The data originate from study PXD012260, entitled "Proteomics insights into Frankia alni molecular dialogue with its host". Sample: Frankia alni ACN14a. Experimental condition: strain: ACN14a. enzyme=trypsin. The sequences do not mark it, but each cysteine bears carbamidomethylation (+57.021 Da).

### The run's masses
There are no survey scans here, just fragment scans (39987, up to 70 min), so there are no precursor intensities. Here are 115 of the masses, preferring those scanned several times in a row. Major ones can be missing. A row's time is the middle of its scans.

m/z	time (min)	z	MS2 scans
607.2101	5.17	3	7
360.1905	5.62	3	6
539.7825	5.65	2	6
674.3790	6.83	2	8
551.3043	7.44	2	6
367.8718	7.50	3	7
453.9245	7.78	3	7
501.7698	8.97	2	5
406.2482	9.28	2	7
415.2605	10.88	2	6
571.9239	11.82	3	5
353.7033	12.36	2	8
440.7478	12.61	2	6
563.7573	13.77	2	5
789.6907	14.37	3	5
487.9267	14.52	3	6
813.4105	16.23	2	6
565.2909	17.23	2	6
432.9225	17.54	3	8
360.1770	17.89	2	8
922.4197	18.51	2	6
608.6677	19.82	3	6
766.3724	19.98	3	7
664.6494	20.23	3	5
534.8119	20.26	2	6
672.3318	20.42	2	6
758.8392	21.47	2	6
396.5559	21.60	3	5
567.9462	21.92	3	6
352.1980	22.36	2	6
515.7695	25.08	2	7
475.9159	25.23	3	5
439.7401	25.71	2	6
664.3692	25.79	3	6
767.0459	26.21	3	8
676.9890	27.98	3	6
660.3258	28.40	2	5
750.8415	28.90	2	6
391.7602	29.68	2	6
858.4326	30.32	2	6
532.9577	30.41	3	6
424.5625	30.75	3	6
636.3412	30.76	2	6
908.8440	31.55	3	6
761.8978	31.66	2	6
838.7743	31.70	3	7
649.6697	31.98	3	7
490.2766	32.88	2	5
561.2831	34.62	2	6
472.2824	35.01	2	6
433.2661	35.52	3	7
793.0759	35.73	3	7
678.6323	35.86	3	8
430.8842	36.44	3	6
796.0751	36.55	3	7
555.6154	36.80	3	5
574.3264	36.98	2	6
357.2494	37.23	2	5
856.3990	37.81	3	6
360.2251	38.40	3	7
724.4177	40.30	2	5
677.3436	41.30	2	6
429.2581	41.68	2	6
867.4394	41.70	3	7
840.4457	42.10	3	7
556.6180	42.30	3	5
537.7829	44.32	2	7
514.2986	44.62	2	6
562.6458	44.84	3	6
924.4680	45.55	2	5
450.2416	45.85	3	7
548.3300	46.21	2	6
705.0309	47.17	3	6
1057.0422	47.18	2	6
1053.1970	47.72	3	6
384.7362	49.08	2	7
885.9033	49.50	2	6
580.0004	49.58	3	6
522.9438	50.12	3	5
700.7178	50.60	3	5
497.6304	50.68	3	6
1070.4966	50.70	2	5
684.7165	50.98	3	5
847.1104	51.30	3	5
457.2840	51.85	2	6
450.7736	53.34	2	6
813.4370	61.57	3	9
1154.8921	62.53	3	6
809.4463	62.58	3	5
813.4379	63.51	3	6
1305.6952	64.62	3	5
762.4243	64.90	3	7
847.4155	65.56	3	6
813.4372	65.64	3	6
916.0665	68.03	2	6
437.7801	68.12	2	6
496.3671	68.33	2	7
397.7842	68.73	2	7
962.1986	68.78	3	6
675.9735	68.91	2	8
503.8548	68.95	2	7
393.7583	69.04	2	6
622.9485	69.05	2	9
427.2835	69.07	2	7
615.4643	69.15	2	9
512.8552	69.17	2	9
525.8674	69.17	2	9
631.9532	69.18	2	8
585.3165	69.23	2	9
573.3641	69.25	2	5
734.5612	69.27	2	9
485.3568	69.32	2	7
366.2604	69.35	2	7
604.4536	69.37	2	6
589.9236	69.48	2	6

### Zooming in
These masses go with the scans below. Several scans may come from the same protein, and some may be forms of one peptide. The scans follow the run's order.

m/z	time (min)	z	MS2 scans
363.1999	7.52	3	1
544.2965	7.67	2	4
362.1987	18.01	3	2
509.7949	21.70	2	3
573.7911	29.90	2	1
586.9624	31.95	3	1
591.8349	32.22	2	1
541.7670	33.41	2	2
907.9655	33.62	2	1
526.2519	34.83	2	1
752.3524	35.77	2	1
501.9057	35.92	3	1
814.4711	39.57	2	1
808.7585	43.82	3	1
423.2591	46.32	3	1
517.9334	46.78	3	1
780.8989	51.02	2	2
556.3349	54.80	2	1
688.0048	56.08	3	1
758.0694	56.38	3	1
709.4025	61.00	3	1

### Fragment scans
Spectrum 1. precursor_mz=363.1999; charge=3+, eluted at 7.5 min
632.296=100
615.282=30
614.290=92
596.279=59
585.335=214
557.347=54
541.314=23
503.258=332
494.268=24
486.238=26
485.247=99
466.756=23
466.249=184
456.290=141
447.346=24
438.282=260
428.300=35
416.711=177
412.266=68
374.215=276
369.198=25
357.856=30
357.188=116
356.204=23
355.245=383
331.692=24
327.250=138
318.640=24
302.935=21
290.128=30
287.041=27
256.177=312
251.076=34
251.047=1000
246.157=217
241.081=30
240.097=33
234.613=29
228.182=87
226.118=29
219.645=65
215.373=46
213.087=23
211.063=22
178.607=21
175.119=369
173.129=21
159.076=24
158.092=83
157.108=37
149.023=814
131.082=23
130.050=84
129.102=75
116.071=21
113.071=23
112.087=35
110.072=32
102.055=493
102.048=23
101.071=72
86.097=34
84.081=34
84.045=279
Ions assigned: 175.119 -> y1, 246.157 -> y2, 374.215 -> y3, 503.258 -> y4, 632.296 -> y5, 416.711 -> y7++, 466.249 -> y8++, 256.177 -> b2, 355.245 -> b3, 456.290 -> b4, 585.335 -> b5, 157.108 -> y1-H2O, 158.092 -> y1-NH3, 356.204 -> y3-H2O, 357.188 -> y3-NH3, 485.247 -> y4-H2O, 614.290 -> y5-H2O, 615.282 -> y5-NH3, 438.282 -> b4-H2O, 219.645 -> b4-H2O++, 228.182 -> a2, 327.250 -> a3, 428.300 -> a4, 84.045 -> imm(E-H2O), 101.071 -> imm(Q), 102.055 -> imm(E), 112.087 -> imm(R-NH3)
Likeliest peptide: RVVTEEQAR
Reliability: 0.99
Also possible: -

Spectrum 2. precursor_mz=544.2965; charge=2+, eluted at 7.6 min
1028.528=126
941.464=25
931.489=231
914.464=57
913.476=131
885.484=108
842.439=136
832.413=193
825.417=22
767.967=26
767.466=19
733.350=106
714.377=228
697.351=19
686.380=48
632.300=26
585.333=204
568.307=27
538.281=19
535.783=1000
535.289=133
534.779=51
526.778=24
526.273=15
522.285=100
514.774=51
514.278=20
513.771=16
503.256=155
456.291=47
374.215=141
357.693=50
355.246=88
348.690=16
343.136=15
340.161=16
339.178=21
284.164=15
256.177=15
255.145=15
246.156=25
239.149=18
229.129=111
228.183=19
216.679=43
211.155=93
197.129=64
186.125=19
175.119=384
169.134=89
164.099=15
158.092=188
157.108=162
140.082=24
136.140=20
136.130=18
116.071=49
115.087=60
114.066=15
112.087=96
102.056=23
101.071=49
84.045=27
The same neutral mass as scan 1, at another charge and at about the same time. Shared peaks include scan 1's b3, b4, b5, y1, y2, y3, y4 and y5.
Ions assigned: 175.119 -> y1, 246.156 -> y2, 374.215 -> y3, 503.256 -> y4, 632.300 -> y5, 733.350 -> y6, 832.413 -> y7, 931.489 -> y8, 256.177 -> b2, 355.246 -> b3, 456.291 -> b4, 585.333 -> b5, 714.377 -> b6, 357.693 -> b6++, 842.439 -> b7, 913.476 -> b8, 157.108 -> y1-H2O, 158.092 -> y1-NH3, 229.129 -> y2-NH3, 914.464 -> y8-NH3, 239.149 -> b2-NH3, 568.307 -> b5-NH3, 284.164 -> b5-H2O++, 697.351 -> b6-NH3, 348.690 -> b6-H2O++, 825.417 -> b7-NH3, 228.183 -> a2, 686.380 -> a6, 885.484 -> a8, 535.289 -> precursor-H2O++, 535.783 -> precursor-NH3++, 84.045 -> imm(E-H2O), 101.071 -> imm(Q), 102.056 -> imm(E), 112.087 -> imm(R-NH3)
Likeliest peptide: RVVTEEQAR
Reliability: 0.99
Also possible: -

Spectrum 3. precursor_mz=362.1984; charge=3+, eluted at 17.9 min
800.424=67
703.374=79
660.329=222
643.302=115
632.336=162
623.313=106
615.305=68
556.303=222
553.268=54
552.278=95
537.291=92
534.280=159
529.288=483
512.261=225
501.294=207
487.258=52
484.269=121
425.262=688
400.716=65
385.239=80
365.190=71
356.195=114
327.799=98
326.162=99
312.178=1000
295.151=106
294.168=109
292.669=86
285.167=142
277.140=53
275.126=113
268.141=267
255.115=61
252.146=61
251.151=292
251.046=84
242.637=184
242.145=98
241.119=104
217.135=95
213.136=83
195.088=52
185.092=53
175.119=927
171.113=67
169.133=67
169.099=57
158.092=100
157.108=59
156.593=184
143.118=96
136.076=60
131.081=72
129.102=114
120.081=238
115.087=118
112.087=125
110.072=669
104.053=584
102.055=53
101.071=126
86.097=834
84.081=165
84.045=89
Ions assigned: 175.119 -> y1, 312.178 -> y2, 156.593 -> y2++, 425.262 -> y3, 213.136 -> y3++, 556.303 -> y4, 703.374 -> y5, 800.424 -> y6, 400.716 -> y6++, 285.167 -> b2, 529.288 -> b4, 660.329 -> b5, 157.108 -> y1-H2O, 158.092 -> y1-NH3, 294.168 -> y2-H2O, 295.151 -> y2-NH3, 268.141 -> b2-NH3, 365.190 -> b3-NH3, 512.261 -> b4-NH3, 643.302 -> b5-NH3, 101.071 -> a1, 501.294 -> a4, 632.336 -> a5, 356.195 -> precursor-H2O+++, 251.151 -> IH internal, 84.045 -> imm(Q-NH3), 86.097 -> imm(L/I), 104.053 -> imm(M), 110.072 -> imm(H), 112.087 -> imm(R-NH3), 120.081 -> imm(F)
Likeliest peptide: QRPFMIHR
Reliability: 0.99
Also possible: -

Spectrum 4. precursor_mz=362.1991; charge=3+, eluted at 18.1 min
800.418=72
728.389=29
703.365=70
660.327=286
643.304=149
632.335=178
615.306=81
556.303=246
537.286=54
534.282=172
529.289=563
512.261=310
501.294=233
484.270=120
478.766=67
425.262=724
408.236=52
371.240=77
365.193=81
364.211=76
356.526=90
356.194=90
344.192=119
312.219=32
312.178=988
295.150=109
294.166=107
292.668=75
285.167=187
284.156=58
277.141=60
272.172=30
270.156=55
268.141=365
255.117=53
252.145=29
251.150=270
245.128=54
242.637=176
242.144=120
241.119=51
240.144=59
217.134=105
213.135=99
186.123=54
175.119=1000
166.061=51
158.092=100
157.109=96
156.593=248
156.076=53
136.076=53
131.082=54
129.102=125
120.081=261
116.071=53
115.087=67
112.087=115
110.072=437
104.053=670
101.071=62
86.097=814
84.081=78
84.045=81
Same precursor as scan 3 and at about the same time. Shared peaks include scan 3's y1, y2, y2++, y3, y3++, y4, y5 and y6.
Ions assigned: 175.119 -> y1, 312.178 -> y2, 156.593 -> y2++, 425.262 -> y3, 213.135 -> y3++, 556.303 -> y4, 703.365 -> y5, 800.418 -> y6, 478.766 -> y7++, 285.167 -> b2, 529.289 -> b4, 660.327 -> b5, 157.109 -> y1-H2O, 158.092 -> y1-NH3, 294.166 -> y2-H2O, 295.150 -> y2-NH3, 408.236 -> y3-NH3, 268.141 -> b2-NH3, 364.211 -> b3-H2O, 365.193 -> b3-NH3, 512.261 -> b4-NH3, 643.304 -> b5-NH3, 101.071 -> a1, 501.294 -> a4, 632.335 -> a5, 356.194 -> precursor-H2O+++, 356.526 -> precursor-NH3+++, 217.134 -> PF-CO internal, 245.128 -> PF internal, 251.150 -> IH internal, 84.045 -> imm(Q-NH3), 86.097 -> imm(L/I), 104.053 -> imm(M), 110.072 -> imm(H), 112.087 -> imm(R-NH3), 120.081 -> imm(F)
Likeliest peptide: QRPFMIHR
Reliability: 0.99
Also possible: -

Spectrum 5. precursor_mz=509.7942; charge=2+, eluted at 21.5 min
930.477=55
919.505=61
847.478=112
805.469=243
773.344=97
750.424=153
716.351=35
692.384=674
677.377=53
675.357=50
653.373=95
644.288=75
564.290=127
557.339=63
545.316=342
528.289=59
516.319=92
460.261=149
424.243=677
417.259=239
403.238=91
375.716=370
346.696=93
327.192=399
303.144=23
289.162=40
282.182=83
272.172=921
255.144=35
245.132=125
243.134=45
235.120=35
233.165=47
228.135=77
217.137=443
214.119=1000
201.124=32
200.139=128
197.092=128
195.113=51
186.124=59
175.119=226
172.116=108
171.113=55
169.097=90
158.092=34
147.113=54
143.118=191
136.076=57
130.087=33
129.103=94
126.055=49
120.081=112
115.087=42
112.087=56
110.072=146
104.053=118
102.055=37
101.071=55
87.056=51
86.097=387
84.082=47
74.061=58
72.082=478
Ions assigned: 147.113 -> y1, 417.259 -> y4, 545.316 -> y5, 692.384 -> y6, 346.696 -> y6++, 805.469 -> y7, 403.238 -> y7++, 919.505 -> y8, 460.261 -> y8++, 214.119 -> b2, 129.103 -> y1-H2O, 130.087 -> y1-NH3, 528.289 -> y5-NH3, 675.357 -> y6-NH3, 197.092 -> b2-NH3, 186.124 -> a2, 200.139 -> NI-CO internal, 228.135 -> NI internal, 72.082 -> imm(V), 84.082 -> imm(K-NH3), 86.097 -> imm(L/I), 87.056 -> imm(N), 101.071 -> imm(Q), 112.087 -> imm(R-NH3), 120.081 -> imm(F)
Likeliest peptide: VNIFQGGRK
Reliability: 0.99
Also possible: -

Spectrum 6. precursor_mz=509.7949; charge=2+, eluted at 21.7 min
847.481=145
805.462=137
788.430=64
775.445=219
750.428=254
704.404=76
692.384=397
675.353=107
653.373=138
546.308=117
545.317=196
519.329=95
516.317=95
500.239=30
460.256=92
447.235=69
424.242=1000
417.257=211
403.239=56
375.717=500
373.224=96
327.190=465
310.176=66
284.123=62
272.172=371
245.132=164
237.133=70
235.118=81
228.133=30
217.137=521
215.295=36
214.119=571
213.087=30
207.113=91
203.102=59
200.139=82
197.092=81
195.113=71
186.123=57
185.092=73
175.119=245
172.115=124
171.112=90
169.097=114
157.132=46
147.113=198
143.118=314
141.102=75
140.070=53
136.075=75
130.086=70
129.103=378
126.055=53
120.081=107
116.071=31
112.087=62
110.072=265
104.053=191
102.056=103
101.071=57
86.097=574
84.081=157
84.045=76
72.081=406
Same precursor as scan 5 and at about the same time. Recurring here: that scan's b2, y1, y4, y5, y6, y7, y7++ and y8++.
Ions assigned: 147.113 -> y1, 417.257 -> y4, 545.317 -> y5, 692.384 -> y6, 805.462 -> y7, 403.239 -> y7++, 460.256 -> y8++, 214.119 -> b2, 129.103 -> y1-H2O, 130.086 -> y1-NH3, 675.353 -> y6-NH3, 788.430 -> y7-NH3, 197.092 -> b2-NH3, 310.176 -> b3-NH3, 186.123 -> a2, 72.081 -> imm(V), 84.045 -> imm(Q-NH3), 84.081 -> imm(K-NH3), 86.097 -> imm(L/I), 101.071 -> imm(Q), 112.087 -> imm(R-NH3), 120.081 -> imm(F)
Likeliest peptide: VNIFQGGRK
Reliability: 0.99
Also possible: -

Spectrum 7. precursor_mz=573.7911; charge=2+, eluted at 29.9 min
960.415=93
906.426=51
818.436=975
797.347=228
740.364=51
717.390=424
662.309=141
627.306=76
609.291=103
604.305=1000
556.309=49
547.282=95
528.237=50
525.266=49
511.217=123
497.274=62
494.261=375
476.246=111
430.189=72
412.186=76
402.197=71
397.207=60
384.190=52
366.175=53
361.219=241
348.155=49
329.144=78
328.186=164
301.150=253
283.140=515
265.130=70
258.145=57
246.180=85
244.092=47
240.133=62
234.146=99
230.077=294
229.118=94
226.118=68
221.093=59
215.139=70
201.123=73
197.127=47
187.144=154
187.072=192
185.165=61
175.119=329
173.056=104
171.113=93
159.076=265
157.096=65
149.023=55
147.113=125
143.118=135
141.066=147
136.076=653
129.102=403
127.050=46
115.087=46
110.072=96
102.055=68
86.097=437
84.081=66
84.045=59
Ions assigned: 175.119 -> y1, 361.219 -> y3, 476.246 -> y4, 547.282 -> y5, 604.305 -> y6, 717.390 -> y7, 818.436 -> y8, 173.056 -> b2, 230.077 -> b3, 329.144 -> b4, 430.189 -> b5, 412.186 -> b5-H2O, 525.266 -> b6-H2O, 301.150 -> a4, 402.197 -> a5, 129.102 -> GV-CO internal, 143.118 -> IG-CO internal, 157.096 -> GV internal, 171.113 -> IG internal, 187.144 -> TI-CO internal, 197.127 -> TI-H2O internal, 201.123 -> VT internal, 215.139 -> TI internal, 240.133 -> GVT-H2O internal, 244.092 -> GAD internal, 258.145 -> GVT internal, 86.097 -> imm(L/I)
Likeliest peptide: GDGVTIGADVSR
Reliability: 0.99
Also possible: -
Another precursor seems to contribute: GEYGMDPYSK (2+), giving 147.113 -> y1, 187.072 -> b2, 234.146 -> y2, 397.207 -> y3, 494.261 -> y4, 609.291 -> y5, 797.347 -> y7, 960.415 -> y8

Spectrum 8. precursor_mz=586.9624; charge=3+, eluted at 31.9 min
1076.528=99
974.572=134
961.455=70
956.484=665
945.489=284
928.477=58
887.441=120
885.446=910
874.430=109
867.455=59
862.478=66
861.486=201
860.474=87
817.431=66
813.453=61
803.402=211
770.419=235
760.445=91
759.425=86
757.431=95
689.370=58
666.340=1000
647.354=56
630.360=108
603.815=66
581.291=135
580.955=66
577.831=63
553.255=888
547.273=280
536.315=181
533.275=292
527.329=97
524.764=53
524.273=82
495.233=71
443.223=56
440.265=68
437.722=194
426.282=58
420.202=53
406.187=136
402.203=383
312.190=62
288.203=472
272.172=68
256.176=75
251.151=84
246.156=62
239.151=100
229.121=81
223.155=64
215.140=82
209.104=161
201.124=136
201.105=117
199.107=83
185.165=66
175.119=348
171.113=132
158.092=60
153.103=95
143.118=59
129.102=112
Ions assigned: 175.119 -> y1, 246.156 -> y2, 406.187 -> y3, 553.255 -> y4, 666.340 -> y5, 803.402 -> y6, 402.203 -> y6++, 874.430 -> y7, 437.722 -> y7++, 495.233 -> y8++, 256.176 -> b2, 426.282 -> b4, 527.329 -> b5, 770.419 -> b7, 885.446 -> b8, 443.223 -> b8++, 956.484 -> b9, 547.273 -> b10++, 603.815 -> b11++, 158.092 -> y1-NH3, 239.151 -> b2-NH3, 580.955 -> precursor-H2O+++, 581.291 -> precursor-NH3+++, 143.118 -> GL-CO internal, 171.113 -> GL internal, 209.104 -> AH internal, 215.140 -> LT internal, 223.155 -> HL-CO internal, 251.151 -> HL internal
Likeliest peptide: VRGLTQDDAHLFCAR
Reliability: 0.99
Also possible: -

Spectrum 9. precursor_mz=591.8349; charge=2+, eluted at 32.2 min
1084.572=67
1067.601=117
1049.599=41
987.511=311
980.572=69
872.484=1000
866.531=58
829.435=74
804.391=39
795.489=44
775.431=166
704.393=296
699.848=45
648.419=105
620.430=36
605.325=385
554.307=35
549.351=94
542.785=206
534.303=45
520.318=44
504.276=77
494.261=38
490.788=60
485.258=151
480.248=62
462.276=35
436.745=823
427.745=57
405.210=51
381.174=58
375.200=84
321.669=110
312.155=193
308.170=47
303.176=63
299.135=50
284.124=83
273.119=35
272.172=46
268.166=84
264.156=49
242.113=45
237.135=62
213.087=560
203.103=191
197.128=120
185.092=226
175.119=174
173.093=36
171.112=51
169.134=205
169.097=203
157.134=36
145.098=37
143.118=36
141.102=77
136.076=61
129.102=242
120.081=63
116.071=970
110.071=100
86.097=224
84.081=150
Ions assigned: 116.071 -> y1, 203.103 -> y2, 549.351 -> b5, 648.419 -> b6, 795.489 -> b7, 866.531 -> b8, 462.276 -> b9++, 980.572 -> b10, 490.788 -> b10++, 1067.601 -> b11, 534.303 -> b11++, 185.092 -> y2-H2O, 242.113 -> y3-H2O, 299.135 -> y4-H2O, 1049.599 -> b11-H2O, 273.119 -> AGGS internal, 308.170 -> AVH internal, 375.200 -> VFAG internal, 84.081 -> imm(K-NH3), 86.097 -> imm(L/I), 110.071 -> imm(H), 120.081 -> imm(F)
Likeliest peptide: KLAVHVFAGGSP
Reliability: 0.99
Also possible: -
Another precursor seems to contribute: VPDPAVTVTER (2+), giving 175.119 -> y1, 197.128 -> b2, 312.155 -> b3, 405.210 -> y3, 480.248 -> b5, 504.276 -> y4, 605.325 -> y5, 704.393 -> y6, 775.431 -> y7, 872.484 -> y8, 987.511 -> y9

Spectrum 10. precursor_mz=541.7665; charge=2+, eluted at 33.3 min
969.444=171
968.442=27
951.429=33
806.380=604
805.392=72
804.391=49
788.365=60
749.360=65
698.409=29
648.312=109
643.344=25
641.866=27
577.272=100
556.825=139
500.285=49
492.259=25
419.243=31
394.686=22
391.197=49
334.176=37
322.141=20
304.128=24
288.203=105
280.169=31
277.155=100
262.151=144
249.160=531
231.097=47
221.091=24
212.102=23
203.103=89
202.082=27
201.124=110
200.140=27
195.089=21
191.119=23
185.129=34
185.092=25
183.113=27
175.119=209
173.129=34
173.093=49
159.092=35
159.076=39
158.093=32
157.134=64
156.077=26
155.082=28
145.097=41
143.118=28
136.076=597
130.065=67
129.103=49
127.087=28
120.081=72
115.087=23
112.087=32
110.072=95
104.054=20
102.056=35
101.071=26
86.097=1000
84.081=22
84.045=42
Ions assigned: 175.119 -> y1, 262.151 -> y2, 391.197 -> y3, 577.272 -> y4, 648.312 -> y5, 749.360 -> y6, 806.380 -> y7, 969.444 -> y8, 277.155 -> b2, 334.176 -> b3, 158.093 -> y1-NH3, 788.365 -> y7-H2O, 394.686 -> y7-H2O++, 951.429 -> y8-H2O, 249.160 -> a2, 145.097 -> TA-CO internal, 155.082 -> TA-H2O internal, 159.076 -> GT internal, 173.093 -> TA internal, 221.091 -> YG internal, 304.128 -> YGT-H2O internal, 322.141 -> YGT internal, 84.045 -> imm(E-H2O), 86.097 -> imm(L/I), 102.056 -> imm(E), 112.087 -> imm(R-NH3), 136.076 -> imm(Y), 159.092 -> imm(W)
Likeliest peptide: IYGTAWESR
Reliability: 0.99
Also possible: -

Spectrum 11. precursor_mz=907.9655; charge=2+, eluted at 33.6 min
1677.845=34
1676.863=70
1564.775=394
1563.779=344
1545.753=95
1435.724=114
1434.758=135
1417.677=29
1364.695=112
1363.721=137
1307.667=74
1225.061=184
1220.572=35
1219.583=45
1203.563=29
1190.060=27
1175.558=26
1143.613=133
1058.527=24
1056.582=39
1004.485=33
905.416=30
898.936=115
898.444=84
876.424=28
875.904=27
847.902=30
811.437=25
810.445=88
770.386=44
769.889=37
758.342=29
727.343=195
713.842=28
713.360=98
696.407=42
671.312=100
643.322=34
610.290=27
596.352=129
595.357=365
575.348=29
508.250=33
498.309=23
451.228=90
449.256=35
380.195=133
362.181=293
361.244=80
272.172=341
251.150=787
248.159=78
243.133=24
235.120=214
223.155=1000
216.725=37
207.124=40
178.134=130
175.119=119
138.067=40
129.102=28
Ions assigned: 248.159 -> y2, 361.244 -> y3, 498.309 -> y4, 595.357 -> y5, 696.407 -> y6, 810.445 -> y7, 1056.582 -> y9, 1143.613 -> y10, 1363.721 -> y12, 1434.758 -> y13, 1563.779 -> y14, 1676.863 -> y15, 251.150 -> b2, 380.195 -> b3, 451.228 -> b4, 508.250 -> b5, 671.312 -> b6, 758.342 -> b7, 905.416 -> b8, 1004.485 -> b9, 1219.583 -> b11, 610.290 -> b11++, 727.343 -> b13++, 129.102 -> y1-H2O, 1545.753 -> y14-H2O, 362.181 -> b3-H2O, 223.155 -> a2, 643.322 -> a6, 898.444 -> precursor-H2O++, 898.936 -> precursor-NH3++, 207.124 -> PH-CO internal, 235.120 -> PH internal, 243.133 -> IE internal, 1564.775 -> y14 iso1
Likeliest peptide: HIEAGYSFVNTPHITK isolated at M+1
Reliability: 0.99
Also possible: -

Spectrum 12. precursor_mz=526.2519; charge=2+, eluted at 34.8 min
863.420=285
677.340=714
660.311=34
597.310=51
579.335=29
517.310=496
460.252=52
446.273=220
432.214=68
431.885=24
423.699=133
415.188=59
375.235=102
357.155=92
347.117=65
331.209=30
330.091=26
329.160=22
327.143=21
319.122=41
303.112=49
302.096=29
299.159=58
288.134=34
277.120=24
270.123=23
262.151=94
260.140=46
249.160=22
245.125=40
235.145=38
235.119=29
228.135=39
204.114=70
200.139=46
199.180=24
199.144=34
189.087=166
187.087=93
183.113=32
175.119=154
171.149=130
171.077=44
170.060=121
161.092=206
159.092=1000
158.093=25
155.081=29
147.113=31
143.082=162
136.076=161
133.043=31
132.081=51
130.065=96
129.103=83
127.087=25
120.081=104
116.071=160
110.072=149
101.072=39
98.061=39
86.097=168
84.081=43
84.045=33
Ions assigned: 175.119 -> y1, 262.151 -> y2, 375.235 -> y3, 446.273 -> y4, 517.310 -> y5, 677.340 -> y6, 863.420 -> y7, 432.214 -> y7++, 189.087 -> b2, 158.093 -> y1-NH3, 245.125 -> y2-NH3, 660.311 -> y6-NH3, 423.699 -> y7-NH3++, 171.077 -> b2-H2O, 357.155 -> b3-H2O, 161.092 -> a2, 143.082 -> AA internal, 260.140 -> TW-CO internal, 270.123 -> TW-H2O internal, 288.134 -> TW internal, 303.112 -> CAA internal, 319.122 -> WC-CO internal, 347.117 -> WC internal, 86.097 -> imm(L/I), 133.043 -> imm(C(cam)), 159.092 -> imm(W)
Likeliest peptide: STWCAALSR
Reliability: 0.99
Also possible: -

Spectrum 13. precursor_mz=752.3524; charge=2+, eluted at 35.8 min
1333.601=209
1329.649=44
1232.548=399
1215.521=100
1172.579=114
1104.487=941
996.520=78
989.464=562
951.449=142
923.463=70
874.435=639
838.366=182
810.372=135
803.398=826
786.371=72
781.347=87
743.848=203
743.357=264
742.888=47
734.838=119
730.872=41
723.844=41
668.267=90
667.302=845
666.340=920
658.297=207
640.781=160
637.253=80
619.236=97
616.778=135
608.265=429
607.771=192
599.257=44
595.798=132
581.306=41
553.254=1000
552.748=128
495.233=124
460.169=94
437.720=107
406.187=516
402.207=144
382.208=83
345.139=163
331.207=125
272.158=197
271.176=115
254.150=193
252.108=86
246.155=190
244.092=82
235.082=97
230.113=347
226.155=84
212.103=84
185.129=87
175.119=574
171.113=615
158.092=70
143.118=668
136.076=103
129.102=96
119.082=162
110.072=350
Compared with scan 8, the neutral mass is about 255.18 Da lighter. Shared peaks include scan 8's y3, y4, y5, y6, y6++, y7, y7++ and y8++. Moved by the same mass: that scan's b4 to 171.113 (b2 here), b5 to 272.158 (b3 here).
Ions assigned: 175.119 -> y1, 246.155 -> y2, 406.187 -> y3, 553.254 -> y4, 666.340 -> y5, 803.398 -> y6, 402.207 -> y6++, 874.435 -> y7, 437.720 -> y7++, 989.464 -> y8, 495.233 -> y8++, 1104.487 -> y9, 552.748 -> y9++, 1232.548 -> y10, 616.778 -> y10++, 1333.601 -> y11, 667.302 -> y11++, 723.844 -> y12++, 171.113 -> b2, 272.158 -> b3, 838.366 -> b8, 951.449 -> b9, 158.092 -> y1-NH3, 786.371 -> y6-NH3, 1215.521 -> y10-NH3, 607.771 -> y10-H2O++, 608.265 -> y10-NH3++, 658.297 -> y11-H2O++, 254.150 -> b3-H2O, 382.208 -> b4-H2O, 143.118 -> a2, 810.372 -> a8, 923.463 -> a9, 743.848 -> precursor-NH3++, 212.103 -> TQ-H2O internal, 230.113 -> TQ internal, 244.092 -> QD internal, 345.139 -> TQD internal, 460.169 -> TQDD internal, 110.072 -> imm(H)
Likeliest peptide: GLTQDDAHLFCAR
Reliability: 0.99
Also possible: -

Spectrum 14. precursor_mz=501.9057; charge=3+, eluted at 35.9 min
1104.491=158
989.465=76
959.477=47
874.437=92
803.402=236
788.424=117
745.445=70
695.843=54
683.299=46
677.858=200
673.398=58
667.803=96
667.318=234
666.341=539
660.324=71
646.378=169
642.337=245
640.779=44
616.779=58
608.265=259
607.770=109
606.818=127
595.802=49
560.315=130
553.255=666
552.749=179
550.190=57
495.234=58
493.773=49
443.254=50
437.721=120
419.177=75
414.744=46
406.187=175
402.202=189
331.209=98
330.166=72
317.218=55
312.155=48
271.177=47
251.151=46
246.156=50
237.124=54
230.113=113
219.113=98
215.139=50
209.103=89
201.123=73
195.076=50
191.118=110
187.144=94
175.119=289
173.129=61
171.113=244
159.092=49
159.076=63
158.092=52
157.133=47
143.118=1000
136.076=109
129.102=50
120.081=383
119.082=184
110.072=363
The same neutral mass as scan 13, in a different charge state and at about the same time. The peaks in common include scan 13's y6++, y7, y7++, y8, y8++, y9, y9++ and y10++.
Ions assigned: 175.119 -> y1, 246.156 -> y2, 406.187 -> y3, 553.255 -> y4, 666.341 -> y5, 803.402 -> y6, 402.202 -> y6++, 874.437 -> y7, 437.721 -> y7++, 989.465 -> y8, 495.234 -> y8++, 1104.491 -> y9, 552.749 -> y9++, 616.779 -> y10++, 171.113 -> b2, 158.092 -> y1-NH3, 607.770 -> y10-H2O++, 608.265 -> y10-NH3++, 683.299 -> b7-H2O, 143.118 -> a2, 187.144 -> LT-CO internal, 209.103 -> AH internal, 215.139 -> LT internal, 230.113 -> TQ internal, 251.151 -> HL internal, 110.072 -> imm(H), 120.081 -> imm(F)
Likeliest peptide: GLTQDDAHLFCAR
Reliability: 0.99
Also possible: -

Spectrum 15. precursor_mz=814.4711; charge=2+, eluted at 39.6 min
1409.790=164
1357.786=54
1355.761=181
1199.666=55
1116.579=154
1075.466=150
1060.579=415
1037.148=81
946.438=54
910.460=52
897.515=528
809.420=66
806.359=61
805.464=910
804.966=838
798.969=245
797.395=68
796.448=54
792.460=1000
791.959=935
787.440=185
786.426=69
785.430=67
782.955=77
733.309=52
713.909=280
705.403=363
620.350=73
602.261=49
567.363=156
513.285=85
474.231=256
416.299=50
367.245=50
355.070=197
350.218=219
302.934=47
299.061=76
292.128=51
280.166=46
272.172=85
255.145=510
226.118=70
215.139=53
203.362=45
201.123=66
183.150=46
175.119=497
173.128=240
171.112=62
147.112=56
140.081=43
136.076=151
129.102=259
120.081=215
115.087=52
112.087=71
Ions assigned: 175.119 -> y1, 272.172 -> y2, 897.515 -> y9, 1060.579 -> y10, 713.909 -> y13++, 201.123 -> b2, 567.363 -> b5, 1355.761 -> b13, 255.145 -> y2-NH3, 1409.790 -> y13-NH3, 705.403 -> y13-NH3++, 280.166 -> b3-H2O, 173.128 -> a2, 804.966 -> precursor-H2O++, 805.464 -> precursor-NH3++, 215.139 -> LT internal, 367.245 -> PLR internal, 112.087 -> imm(R-NH3), 136.076 -> imm(Y)
Likeliest peptide: VTPLRYPVLTAGSPR isolated at M+1
Reliability: 0.85
Also possible: something unlisted (prob. 0.15)

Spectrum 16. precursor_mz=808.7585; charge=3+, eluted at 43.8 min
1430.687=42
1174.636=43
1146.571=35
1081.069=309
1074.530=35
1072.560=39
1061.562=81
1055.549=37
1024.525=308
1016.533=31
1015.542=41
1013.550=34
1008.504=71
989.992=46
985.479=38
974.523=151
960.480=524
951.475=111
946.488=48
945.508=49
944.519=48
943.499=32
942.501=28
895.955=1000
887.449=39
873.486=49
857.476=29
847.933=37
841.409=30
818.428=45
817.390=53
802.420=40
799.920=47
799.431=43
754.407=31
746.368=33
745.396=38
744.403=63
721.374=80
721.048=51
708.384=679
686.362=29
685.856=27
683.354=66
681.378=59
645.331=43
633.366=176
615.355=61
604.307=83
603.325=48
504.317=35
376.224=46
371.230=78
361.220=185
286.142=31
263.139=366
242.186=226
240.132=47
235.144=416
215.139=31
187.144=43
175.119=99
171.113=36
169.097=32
Ions assigned: 175.119 -> y1, 361.220 -> y3, 604.307 -> y6, 974.523 -> y10, 1146.571 -> y12, 708.384 -> y14++, 895.955 -> y17++, 960.480 -> y18++, 1024.525 -> y19++, 683.354 -> y19+++, 1081.069 -> y20++, 721.048 -> y20+++, 263.139 -> b2, 376.224 -> b3, 504.317 -> b4, 633.366 -> b5, 1008.504 -> b8, 887.449 -> y17-NH3++, 951.475 -> y18-H2O++, 615.355 -> b5-H2O, 1072.560 -> b20-H2O++, 235.144 -> a2, 802.420 -> precursor-H2O+++, 171.113 -> IG internal, 187.144 -> TI-CO internal, 215.139 -> TI internal, 242.186 -> LK internal, 286.142 -> ADV internal, 371.230 -> LKE internal, 645.331 -> PYDIR internal
Likeliest peptide: YVLKEPYDIRGDGVTIGADVSR isolated at M+1
Reliability: 0.99
Also possible: -

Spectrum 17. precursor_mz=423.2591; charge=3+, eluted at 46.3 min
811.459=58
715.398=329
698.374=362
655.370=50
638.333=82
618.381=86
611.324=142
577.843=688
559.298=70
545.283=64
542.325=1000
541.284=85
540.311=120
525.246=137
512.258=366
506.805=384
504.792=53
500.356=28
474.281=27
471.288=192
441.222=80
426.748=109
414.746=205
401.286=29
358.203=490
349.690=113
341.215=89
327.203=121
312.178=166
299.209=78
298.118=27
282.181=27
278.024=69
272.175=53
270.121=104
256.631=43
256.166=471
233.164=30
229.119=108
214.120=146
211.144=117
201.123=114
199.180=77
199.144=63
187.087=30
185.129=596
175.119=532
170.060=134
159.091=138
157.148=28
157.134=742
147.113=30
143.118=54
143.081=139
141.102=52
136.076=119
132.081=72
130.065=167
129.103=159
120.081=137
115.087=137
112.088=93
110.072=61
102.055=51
Ions assigned: 175.119 -> y1, 715.398 -> y5, 358.203 -> y5++, 414.746 -> y6++, 471.288 -> y7++, 506.805 -> y8++, 542.325 -> y9++, 577.843 -> y10++, 185.129 -> b2, 256.166 -> b3, 327.203 -> b4, 698.374 -> y5-NH3, 349.690 -> y5-NH3++, 811.459 -> y6-NH3, 157.134 -> a2, 299.209 -> a4, 115.087 -> AA-CO internal, 143.081 -> AA internal, 211.144 -> LP internal, 214.120 -> AAA internal, 541.284 -> PWTR internal, 112.088 -> imm(R-NH3), 159.091 -> imm(W)
Likeliest peptide: LAAALLPWTRR
Reliability: 0.99
Also possible: -

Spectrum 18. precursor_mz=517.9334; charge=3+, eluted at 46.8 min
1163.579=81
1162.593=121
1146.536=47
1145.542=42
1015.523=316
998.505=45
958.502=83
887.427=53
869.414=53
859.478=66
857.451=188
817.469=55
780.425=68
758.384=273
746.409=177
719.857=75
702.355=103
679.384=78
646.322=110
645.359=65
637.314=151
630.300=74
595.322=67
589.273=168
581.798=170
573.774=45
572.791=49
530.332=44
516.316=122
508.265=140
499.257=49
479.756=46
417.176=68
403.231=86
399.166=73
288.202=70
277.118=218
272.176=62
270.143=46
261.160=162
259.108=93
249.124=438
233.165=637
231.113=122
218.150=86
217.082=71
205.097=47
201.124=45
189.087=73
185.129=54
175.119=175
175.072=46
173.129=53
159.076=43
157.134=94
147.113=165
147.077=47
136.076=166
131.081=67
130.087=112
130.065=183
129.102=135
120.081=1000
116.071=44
Ions assigned: 147.113 -> y1, 595.322 -> y4, 758.384 -> y5, 857.451 -> y6, 958.502 -> y7, 479.756 -> y7++, 1015.523 -> y8, 508.265 -> y8++, 1162.593 -> y9, 581.798 -> y9++, 646.322 -> y10++, 719.857 -> y11++, 261.160 -> b2, 129.102 -> y1-H2O, 130.087 -> y1-NH3, 998.505 -> y8-NH3, 499.257 -> y8-H2O++, 572.791 -> y9-H2O++, 637.314 -> y10-H2O++, 233.165 -> a2, 131.081 -> GT-CO internal, 159.076 -> GT internal, 173.129 -> TV-CO internal, 201.124 -> TV internal, 205.097 -> FG internal, 249.124 -> FE-CO internal, 259.108 -> FE-H2O internal, 277.118 -> FE internal, 120.081 -> imm(F), 136.076 -> imm(Y)
Likeliest peptide: LFEFGTVYRYEK
Reliability: 0.99
Also possible: -

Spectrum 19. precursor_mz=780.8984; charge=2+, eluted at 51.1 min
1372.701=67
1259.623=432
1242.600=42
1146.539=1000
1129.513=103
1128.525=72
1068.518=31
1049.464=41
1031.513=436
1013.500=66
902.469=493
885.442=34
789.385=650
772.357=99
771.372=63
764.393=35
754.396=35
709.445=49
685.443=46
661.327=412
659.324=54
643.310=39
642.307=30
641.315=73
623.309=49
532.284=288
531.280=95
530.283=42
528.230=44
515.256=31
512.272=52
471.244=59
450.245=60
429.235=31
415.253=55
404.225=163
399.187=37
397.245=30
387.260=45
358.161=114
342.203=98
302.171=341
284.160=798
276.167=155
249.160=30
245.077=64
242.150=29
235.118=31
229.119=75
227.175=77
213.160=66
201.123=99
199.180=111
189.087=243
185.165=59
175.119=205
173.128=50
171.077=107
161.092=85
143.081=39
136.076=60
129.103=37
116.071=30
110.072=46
Ions assigned: 175.119 -> y1, 276.167 -> y2, 404.225 -> y3, 532.284 -> y4, 661.327 -> y5, 789.385 -> y6, 902.469 -> y7, 1031.513 -> y8, 1146.539 -> y9, 1259.623 -> y10, 1372.701 -> y11, 189.087 -> b2, 302.171 -> b3, 415.253 -> b4, 530.283 -> b5, 659.324 -> b6, 515.256 -> y4-NH3, 643.310 -> y5-H2O, 771.372 -> y6-H2O, 772.357 -> y6-NH3, 885.442 -> y7-NH3, 1013.500 -> y8-H2O, 1128.525 -> y9-H2O, 1129.513 -> y9-NH3, 1242.600 -> y10-NH3, 171.077 -> b2-H2O, 284.160 -> b3-H2O, 397.245 -> b4-H2O, 512.272 -> b5-H2O, 641.315 -> b6-H2O, 754.396 -> b7-H2O, 161.092 -> a2, 387.260 -> a4, 173.128 -> SL-CO internal, 199.180 -> LL-CO internal, 201.123 -> SL internal, 227.175 -> LL internal, 229.119 -> LD internal, 242.150 -> LQ internal, 245.077 -> DE internal, 342.203 -> LLD internal, 358.161 -> LDE internal, 429.235 -> SLLD internal, 471.244 -> LLDE internal
Likeliest peptide: TSLLDELQEQQTR
Reliability: 0.99
Also possible: -

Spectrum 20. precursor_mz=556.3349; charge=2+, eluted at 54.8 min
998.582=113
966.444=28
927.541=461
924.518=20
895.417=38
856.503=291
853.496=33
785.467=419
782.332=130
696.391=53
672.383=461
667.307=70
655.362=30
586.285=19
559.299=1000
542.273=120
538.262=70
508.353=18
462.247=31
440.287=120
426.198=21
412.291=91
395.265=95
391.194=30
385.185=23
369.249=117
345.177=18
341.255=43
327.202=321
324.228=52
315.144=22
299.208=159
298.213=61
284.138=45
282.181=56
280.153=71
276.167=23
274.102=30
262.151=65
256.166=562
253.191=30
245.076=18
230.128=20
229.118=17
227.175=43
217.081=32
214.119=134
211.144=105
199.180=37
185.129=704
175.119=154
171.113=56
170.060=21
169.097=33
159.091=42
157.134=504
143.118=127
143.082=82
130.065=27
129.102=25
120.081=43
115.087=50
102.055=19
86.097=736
Against scan 17, this peptide measures about 156.10 Da lighter. The peaks in common include scan 17's b2, b3, b4 and y1. Shifted by that mass: scan 17's y5 to 559.299 (y4 here).
Ions assigned: 175.119 -> y1, 276.167 -> y2, 462.247 -> y3, 559.299 -> y4, 672.383 -> y5, 785.467 -> y6, 856.503 -> y7, 927.541 -> y8, 998.582 -> y9, 185.129 -> b2, 256.166 -> b3, 327.202 -> b4, 440.287 -> b5, 542.273 -> y4-NH3, 655.362 -> y5-NH3, 157.134 -> a2, 299.208 -> a4, 412.291 -> a5, 115.087 -> AA-CO internal, 143.082 -> AA internal, 199.180 -> LL-CO internal, 211.144 -> LP internal, 214.119 -> AAA internal, 227.175 -> LL internal, 284.138 -> PW internal, 298.213 -> ALL internal, 324.228 -> LLP internal, 369.249 -> AALL internal, 385.185 -> PWT internal, 395.265 -> ALLP internal, 86.097 -> imm(L/I), 159.091 -> imm(W)
Likeliest peptide: LAAALLPWTR
Reliability: 0.99
Also possible: -

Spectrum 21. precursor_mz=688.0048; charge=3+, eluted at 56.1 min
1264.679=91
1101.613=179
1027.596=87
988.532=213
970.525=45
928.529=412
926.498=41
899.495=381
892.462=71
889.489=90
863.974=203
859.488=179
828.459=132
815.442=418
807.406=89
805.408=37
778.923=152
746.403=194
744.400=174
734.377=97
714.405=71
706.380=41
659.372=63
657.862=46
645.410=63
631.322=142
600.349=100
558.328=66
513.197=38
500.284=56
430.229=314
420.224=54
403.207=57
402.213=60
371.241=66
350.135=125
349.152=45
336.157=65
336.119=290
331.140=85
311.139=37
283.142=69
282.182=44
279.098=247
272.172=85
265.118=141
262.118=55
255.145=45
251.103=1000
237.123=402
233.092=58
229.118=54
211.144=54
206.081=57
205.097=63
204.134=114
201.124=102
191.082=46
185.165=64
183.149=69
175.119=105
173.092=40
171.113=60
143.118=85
Ions assigned: 204.134 -> y2, 430.229 -> y4, 558.328 -> y5, 659.372 -> y6, 746.403 -> y7, 859.488 -> y8, 988.532 -> y9, 1101.613 -> y10, 1264.679 -> y11, 706.380 -> y12++, 807.406 -> y14++, 892.462 -> y16++, 279.098 -> b2, 336.119 -> b3, 970.525 -> y9-H2O, 251.103 -> a2, 350.135 -> SDF internal, 513.197 -> SDFY internal
Likeliest peptide: DYGLSDFYLELSTKPEGK
Reliability: 0.99
Also possible: -

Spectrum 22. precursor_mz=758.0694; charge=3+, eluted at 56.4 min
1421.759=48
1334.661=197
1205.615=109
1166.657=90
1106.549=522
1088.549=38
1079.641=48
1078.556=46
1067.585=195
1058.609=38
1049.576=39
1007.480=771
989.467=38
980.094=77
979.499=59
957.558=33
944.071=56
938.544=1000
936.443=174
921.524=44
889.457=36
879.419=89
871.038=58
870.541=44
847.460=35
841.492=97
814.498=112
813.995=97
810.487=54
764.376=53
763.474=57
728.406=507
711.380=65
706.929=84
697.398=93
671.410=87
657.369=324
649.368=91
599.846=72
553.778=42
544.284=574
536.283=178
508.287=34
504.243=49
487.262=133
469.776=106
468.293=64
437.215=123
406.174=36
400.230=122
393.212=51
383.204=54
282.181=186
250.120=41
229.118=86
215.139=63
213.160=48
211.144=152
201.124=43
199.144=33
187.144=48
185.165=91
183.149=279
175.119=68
Ions assigned: 175.119 -> y1, 400.230 -> y4, 487.262 -> y5, 544.284 -> y6, 657.369 -> y7, 728.406 -> y8, 841.492 -> y9, 938.544 -> y10, 469.776 -> y10++, 1067.585 -> y11, 1166.657 -> y12, 697.398 -> y15++, 229.118 -> b2, 437.215 -> b4, 536.283 -> b5, 649.368 -> b6, 879.419 -> b8, 936.443 -> b9, 1007.480 -> b10, 504.243 -> b10++, 1106.549 -> b11, 553.778 -> b11++, 1205.615 -> b12, 1334.661 -> b13, 383.204 -> y4-NH3, 711.380 -> y8-NH3, 921.524 -> y10-NH3, 1049.576 -> y11-H2O, 989.467 -> b10-H2O, 201.124 -> a2, 508.287 -> a5, 1078.556 -> a11, 183.149 -> PI-CO internal, 185.165 -> VL-CO internal, 199.144 -> VV internal, 211.144 -> PI internal, 213.160 -> VL internal, 282.181 -> PIA internal
Likeliest peptide: DLAHVLDDGAVVEPIAIGSPAGR
Reliability: 0.99
Also possible: -

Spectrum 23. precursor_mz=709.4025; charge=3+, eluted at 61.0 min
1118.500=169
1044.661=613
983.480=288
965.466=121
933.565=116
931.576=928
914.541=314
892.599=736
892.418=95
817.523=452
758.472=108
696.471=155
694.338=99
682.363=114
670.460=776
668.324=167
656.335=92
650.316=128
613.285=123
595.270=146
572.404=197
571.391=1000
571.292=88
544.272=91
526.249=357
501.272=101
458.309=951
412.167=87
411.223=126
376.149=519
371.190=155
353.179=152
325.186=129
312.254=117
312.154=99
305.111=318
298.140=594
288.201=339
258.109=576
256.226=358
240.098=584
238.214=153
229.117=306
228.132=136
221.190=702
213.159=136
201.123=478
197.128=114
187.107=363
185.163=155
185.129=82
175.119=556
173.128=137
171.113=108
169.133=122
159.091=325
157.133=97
Ions assigned: 175.119 -> y1, 288.201 -> y2, 458.309 -> y4, 571.391 -> y5, 670.460 -> y6, 817.523 -> y7, 931.576 -> y8, 1044.661 -> y9, 258.109 -> b2, 371.190 -> b3, 668.324 -> b6, 983.480 -> b9, 914.541 -> y8-NH3, 240.098 -> b2-H2O, 353.179 -> b3-H2O, 650.316 -> b6-H2O, 965.466 -> b9-H2O, 171.113 -> LG internal, 185.163 -> VL-CO internal, 187.107 -> SV internal, 201.123 -> LD-CO internal, 213.159 -> VL internal, 229.117 -> LD internal, 298.140 -> PAE internal, 411.223 -> LPAE internal, 526.249 -> PAELD internal, 613.285 -> PAELDS internal
Likeliest peptide: EQLPAELDSVLNFVLGLLR
Reliability: 0.99
Also possible: -

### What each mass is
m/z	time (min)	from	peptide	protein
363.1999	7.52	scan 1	RVVTEEQAR	thrS
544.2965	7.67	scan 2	RVVTEEQAR	thrS
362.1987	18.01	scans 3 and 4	QRPFMIHR	thrS
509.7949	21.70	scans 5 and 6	VNIFQGGRK	Glutathionylspermidine synthase pre-ATP-grasp-like domain-containing protein (Q0RGT4)
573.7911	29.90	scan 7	GDGVTIGADVSR	Glutathionylspermidine synthase pre-ATP-grasp-like domain-containing protein (Q0RGT4)
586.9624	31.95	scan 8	VRGLTQDDAHLFCAR	thrS
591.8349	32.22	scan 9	KLAVHVFAGGSP	Glutathionylspermidine synthase pre-ATP-grasp-like domain-containing protein (Q0RGT4)
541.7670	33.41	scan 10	IYGTAWESR	thrS
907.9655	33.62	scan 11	HIEAGYSFVNTPHITK isolated at M+1	thrS
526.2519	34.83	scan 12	STWCAALSR	Glutathionylspermidine synthase pre-ATP-grasp-like domain-containing protein (Q0RGT4)
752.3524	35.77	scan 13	GLTQDDAHLFCAR	thrS
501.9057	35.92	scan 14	GLTQDDAHLFCAR	thrS
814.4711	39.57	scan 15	VTPLRYPVLTAGSPR isolated at M+1	Glutathionylspermidine synthase pre-ATP-grasp-like domain-containing protein (Q0RGT4)
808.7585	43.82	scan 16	YVLKEPYDIRGDGVTIGADVSR isolated at M+1	Glutathionylspermidine synthase pre-ATP-grasp-like domain-containing protein (Q0RGT4)
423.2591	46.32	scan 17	LAAALLPWTRR	Glutathionylspermidine synthase pre-ATP-grasp-like domain-containing protein (Q0RGT4)
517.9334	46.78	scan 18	LFEFGTVYRYEK	thrS
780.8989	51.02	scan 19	TSLLDELQEQQTR	Glutathionylspermidine synthase pre-ATP-grasp-like domain-containing protein (Q0RGT4)
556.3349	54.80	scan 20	LAAALLPWTR	Glutathionylspermidine synthase pre-ATP-grasp-like domain-containing protein (Q0RGT4)
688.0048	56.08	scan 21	DYGLSDFYLELSTKPEGK	thrS
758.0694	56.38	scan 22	DLAHVLDDGAVVEPIAIGSPAGR	thrS
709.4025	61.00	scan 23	EQLPAELDSVLNFVLGLLR	thrS

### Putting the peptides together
- Scans 1, 2, 3, 4, 8, 10, 11, 13, 14, 18, 21, 22 and 23: 10 peptides of Threonine--tRNA ligase (thrS, Q0RFD7). These scans cover residues 74-96, 165-173, 268-276, 336-351, 408-419, 429-480 and 559-566 of its 692 residues.
- Scans 5, 6, 7, 9, 12, 15, 16, 17, 19 and 20: 9 peptides of Glutathionylspermidine synthase pre-ATP-grasp-like domain-containing protein (FRAAL4660, Q0RGT4). These scans cover residues 314-324, 336-379, 391-405 and 435-454 of its 454 residues.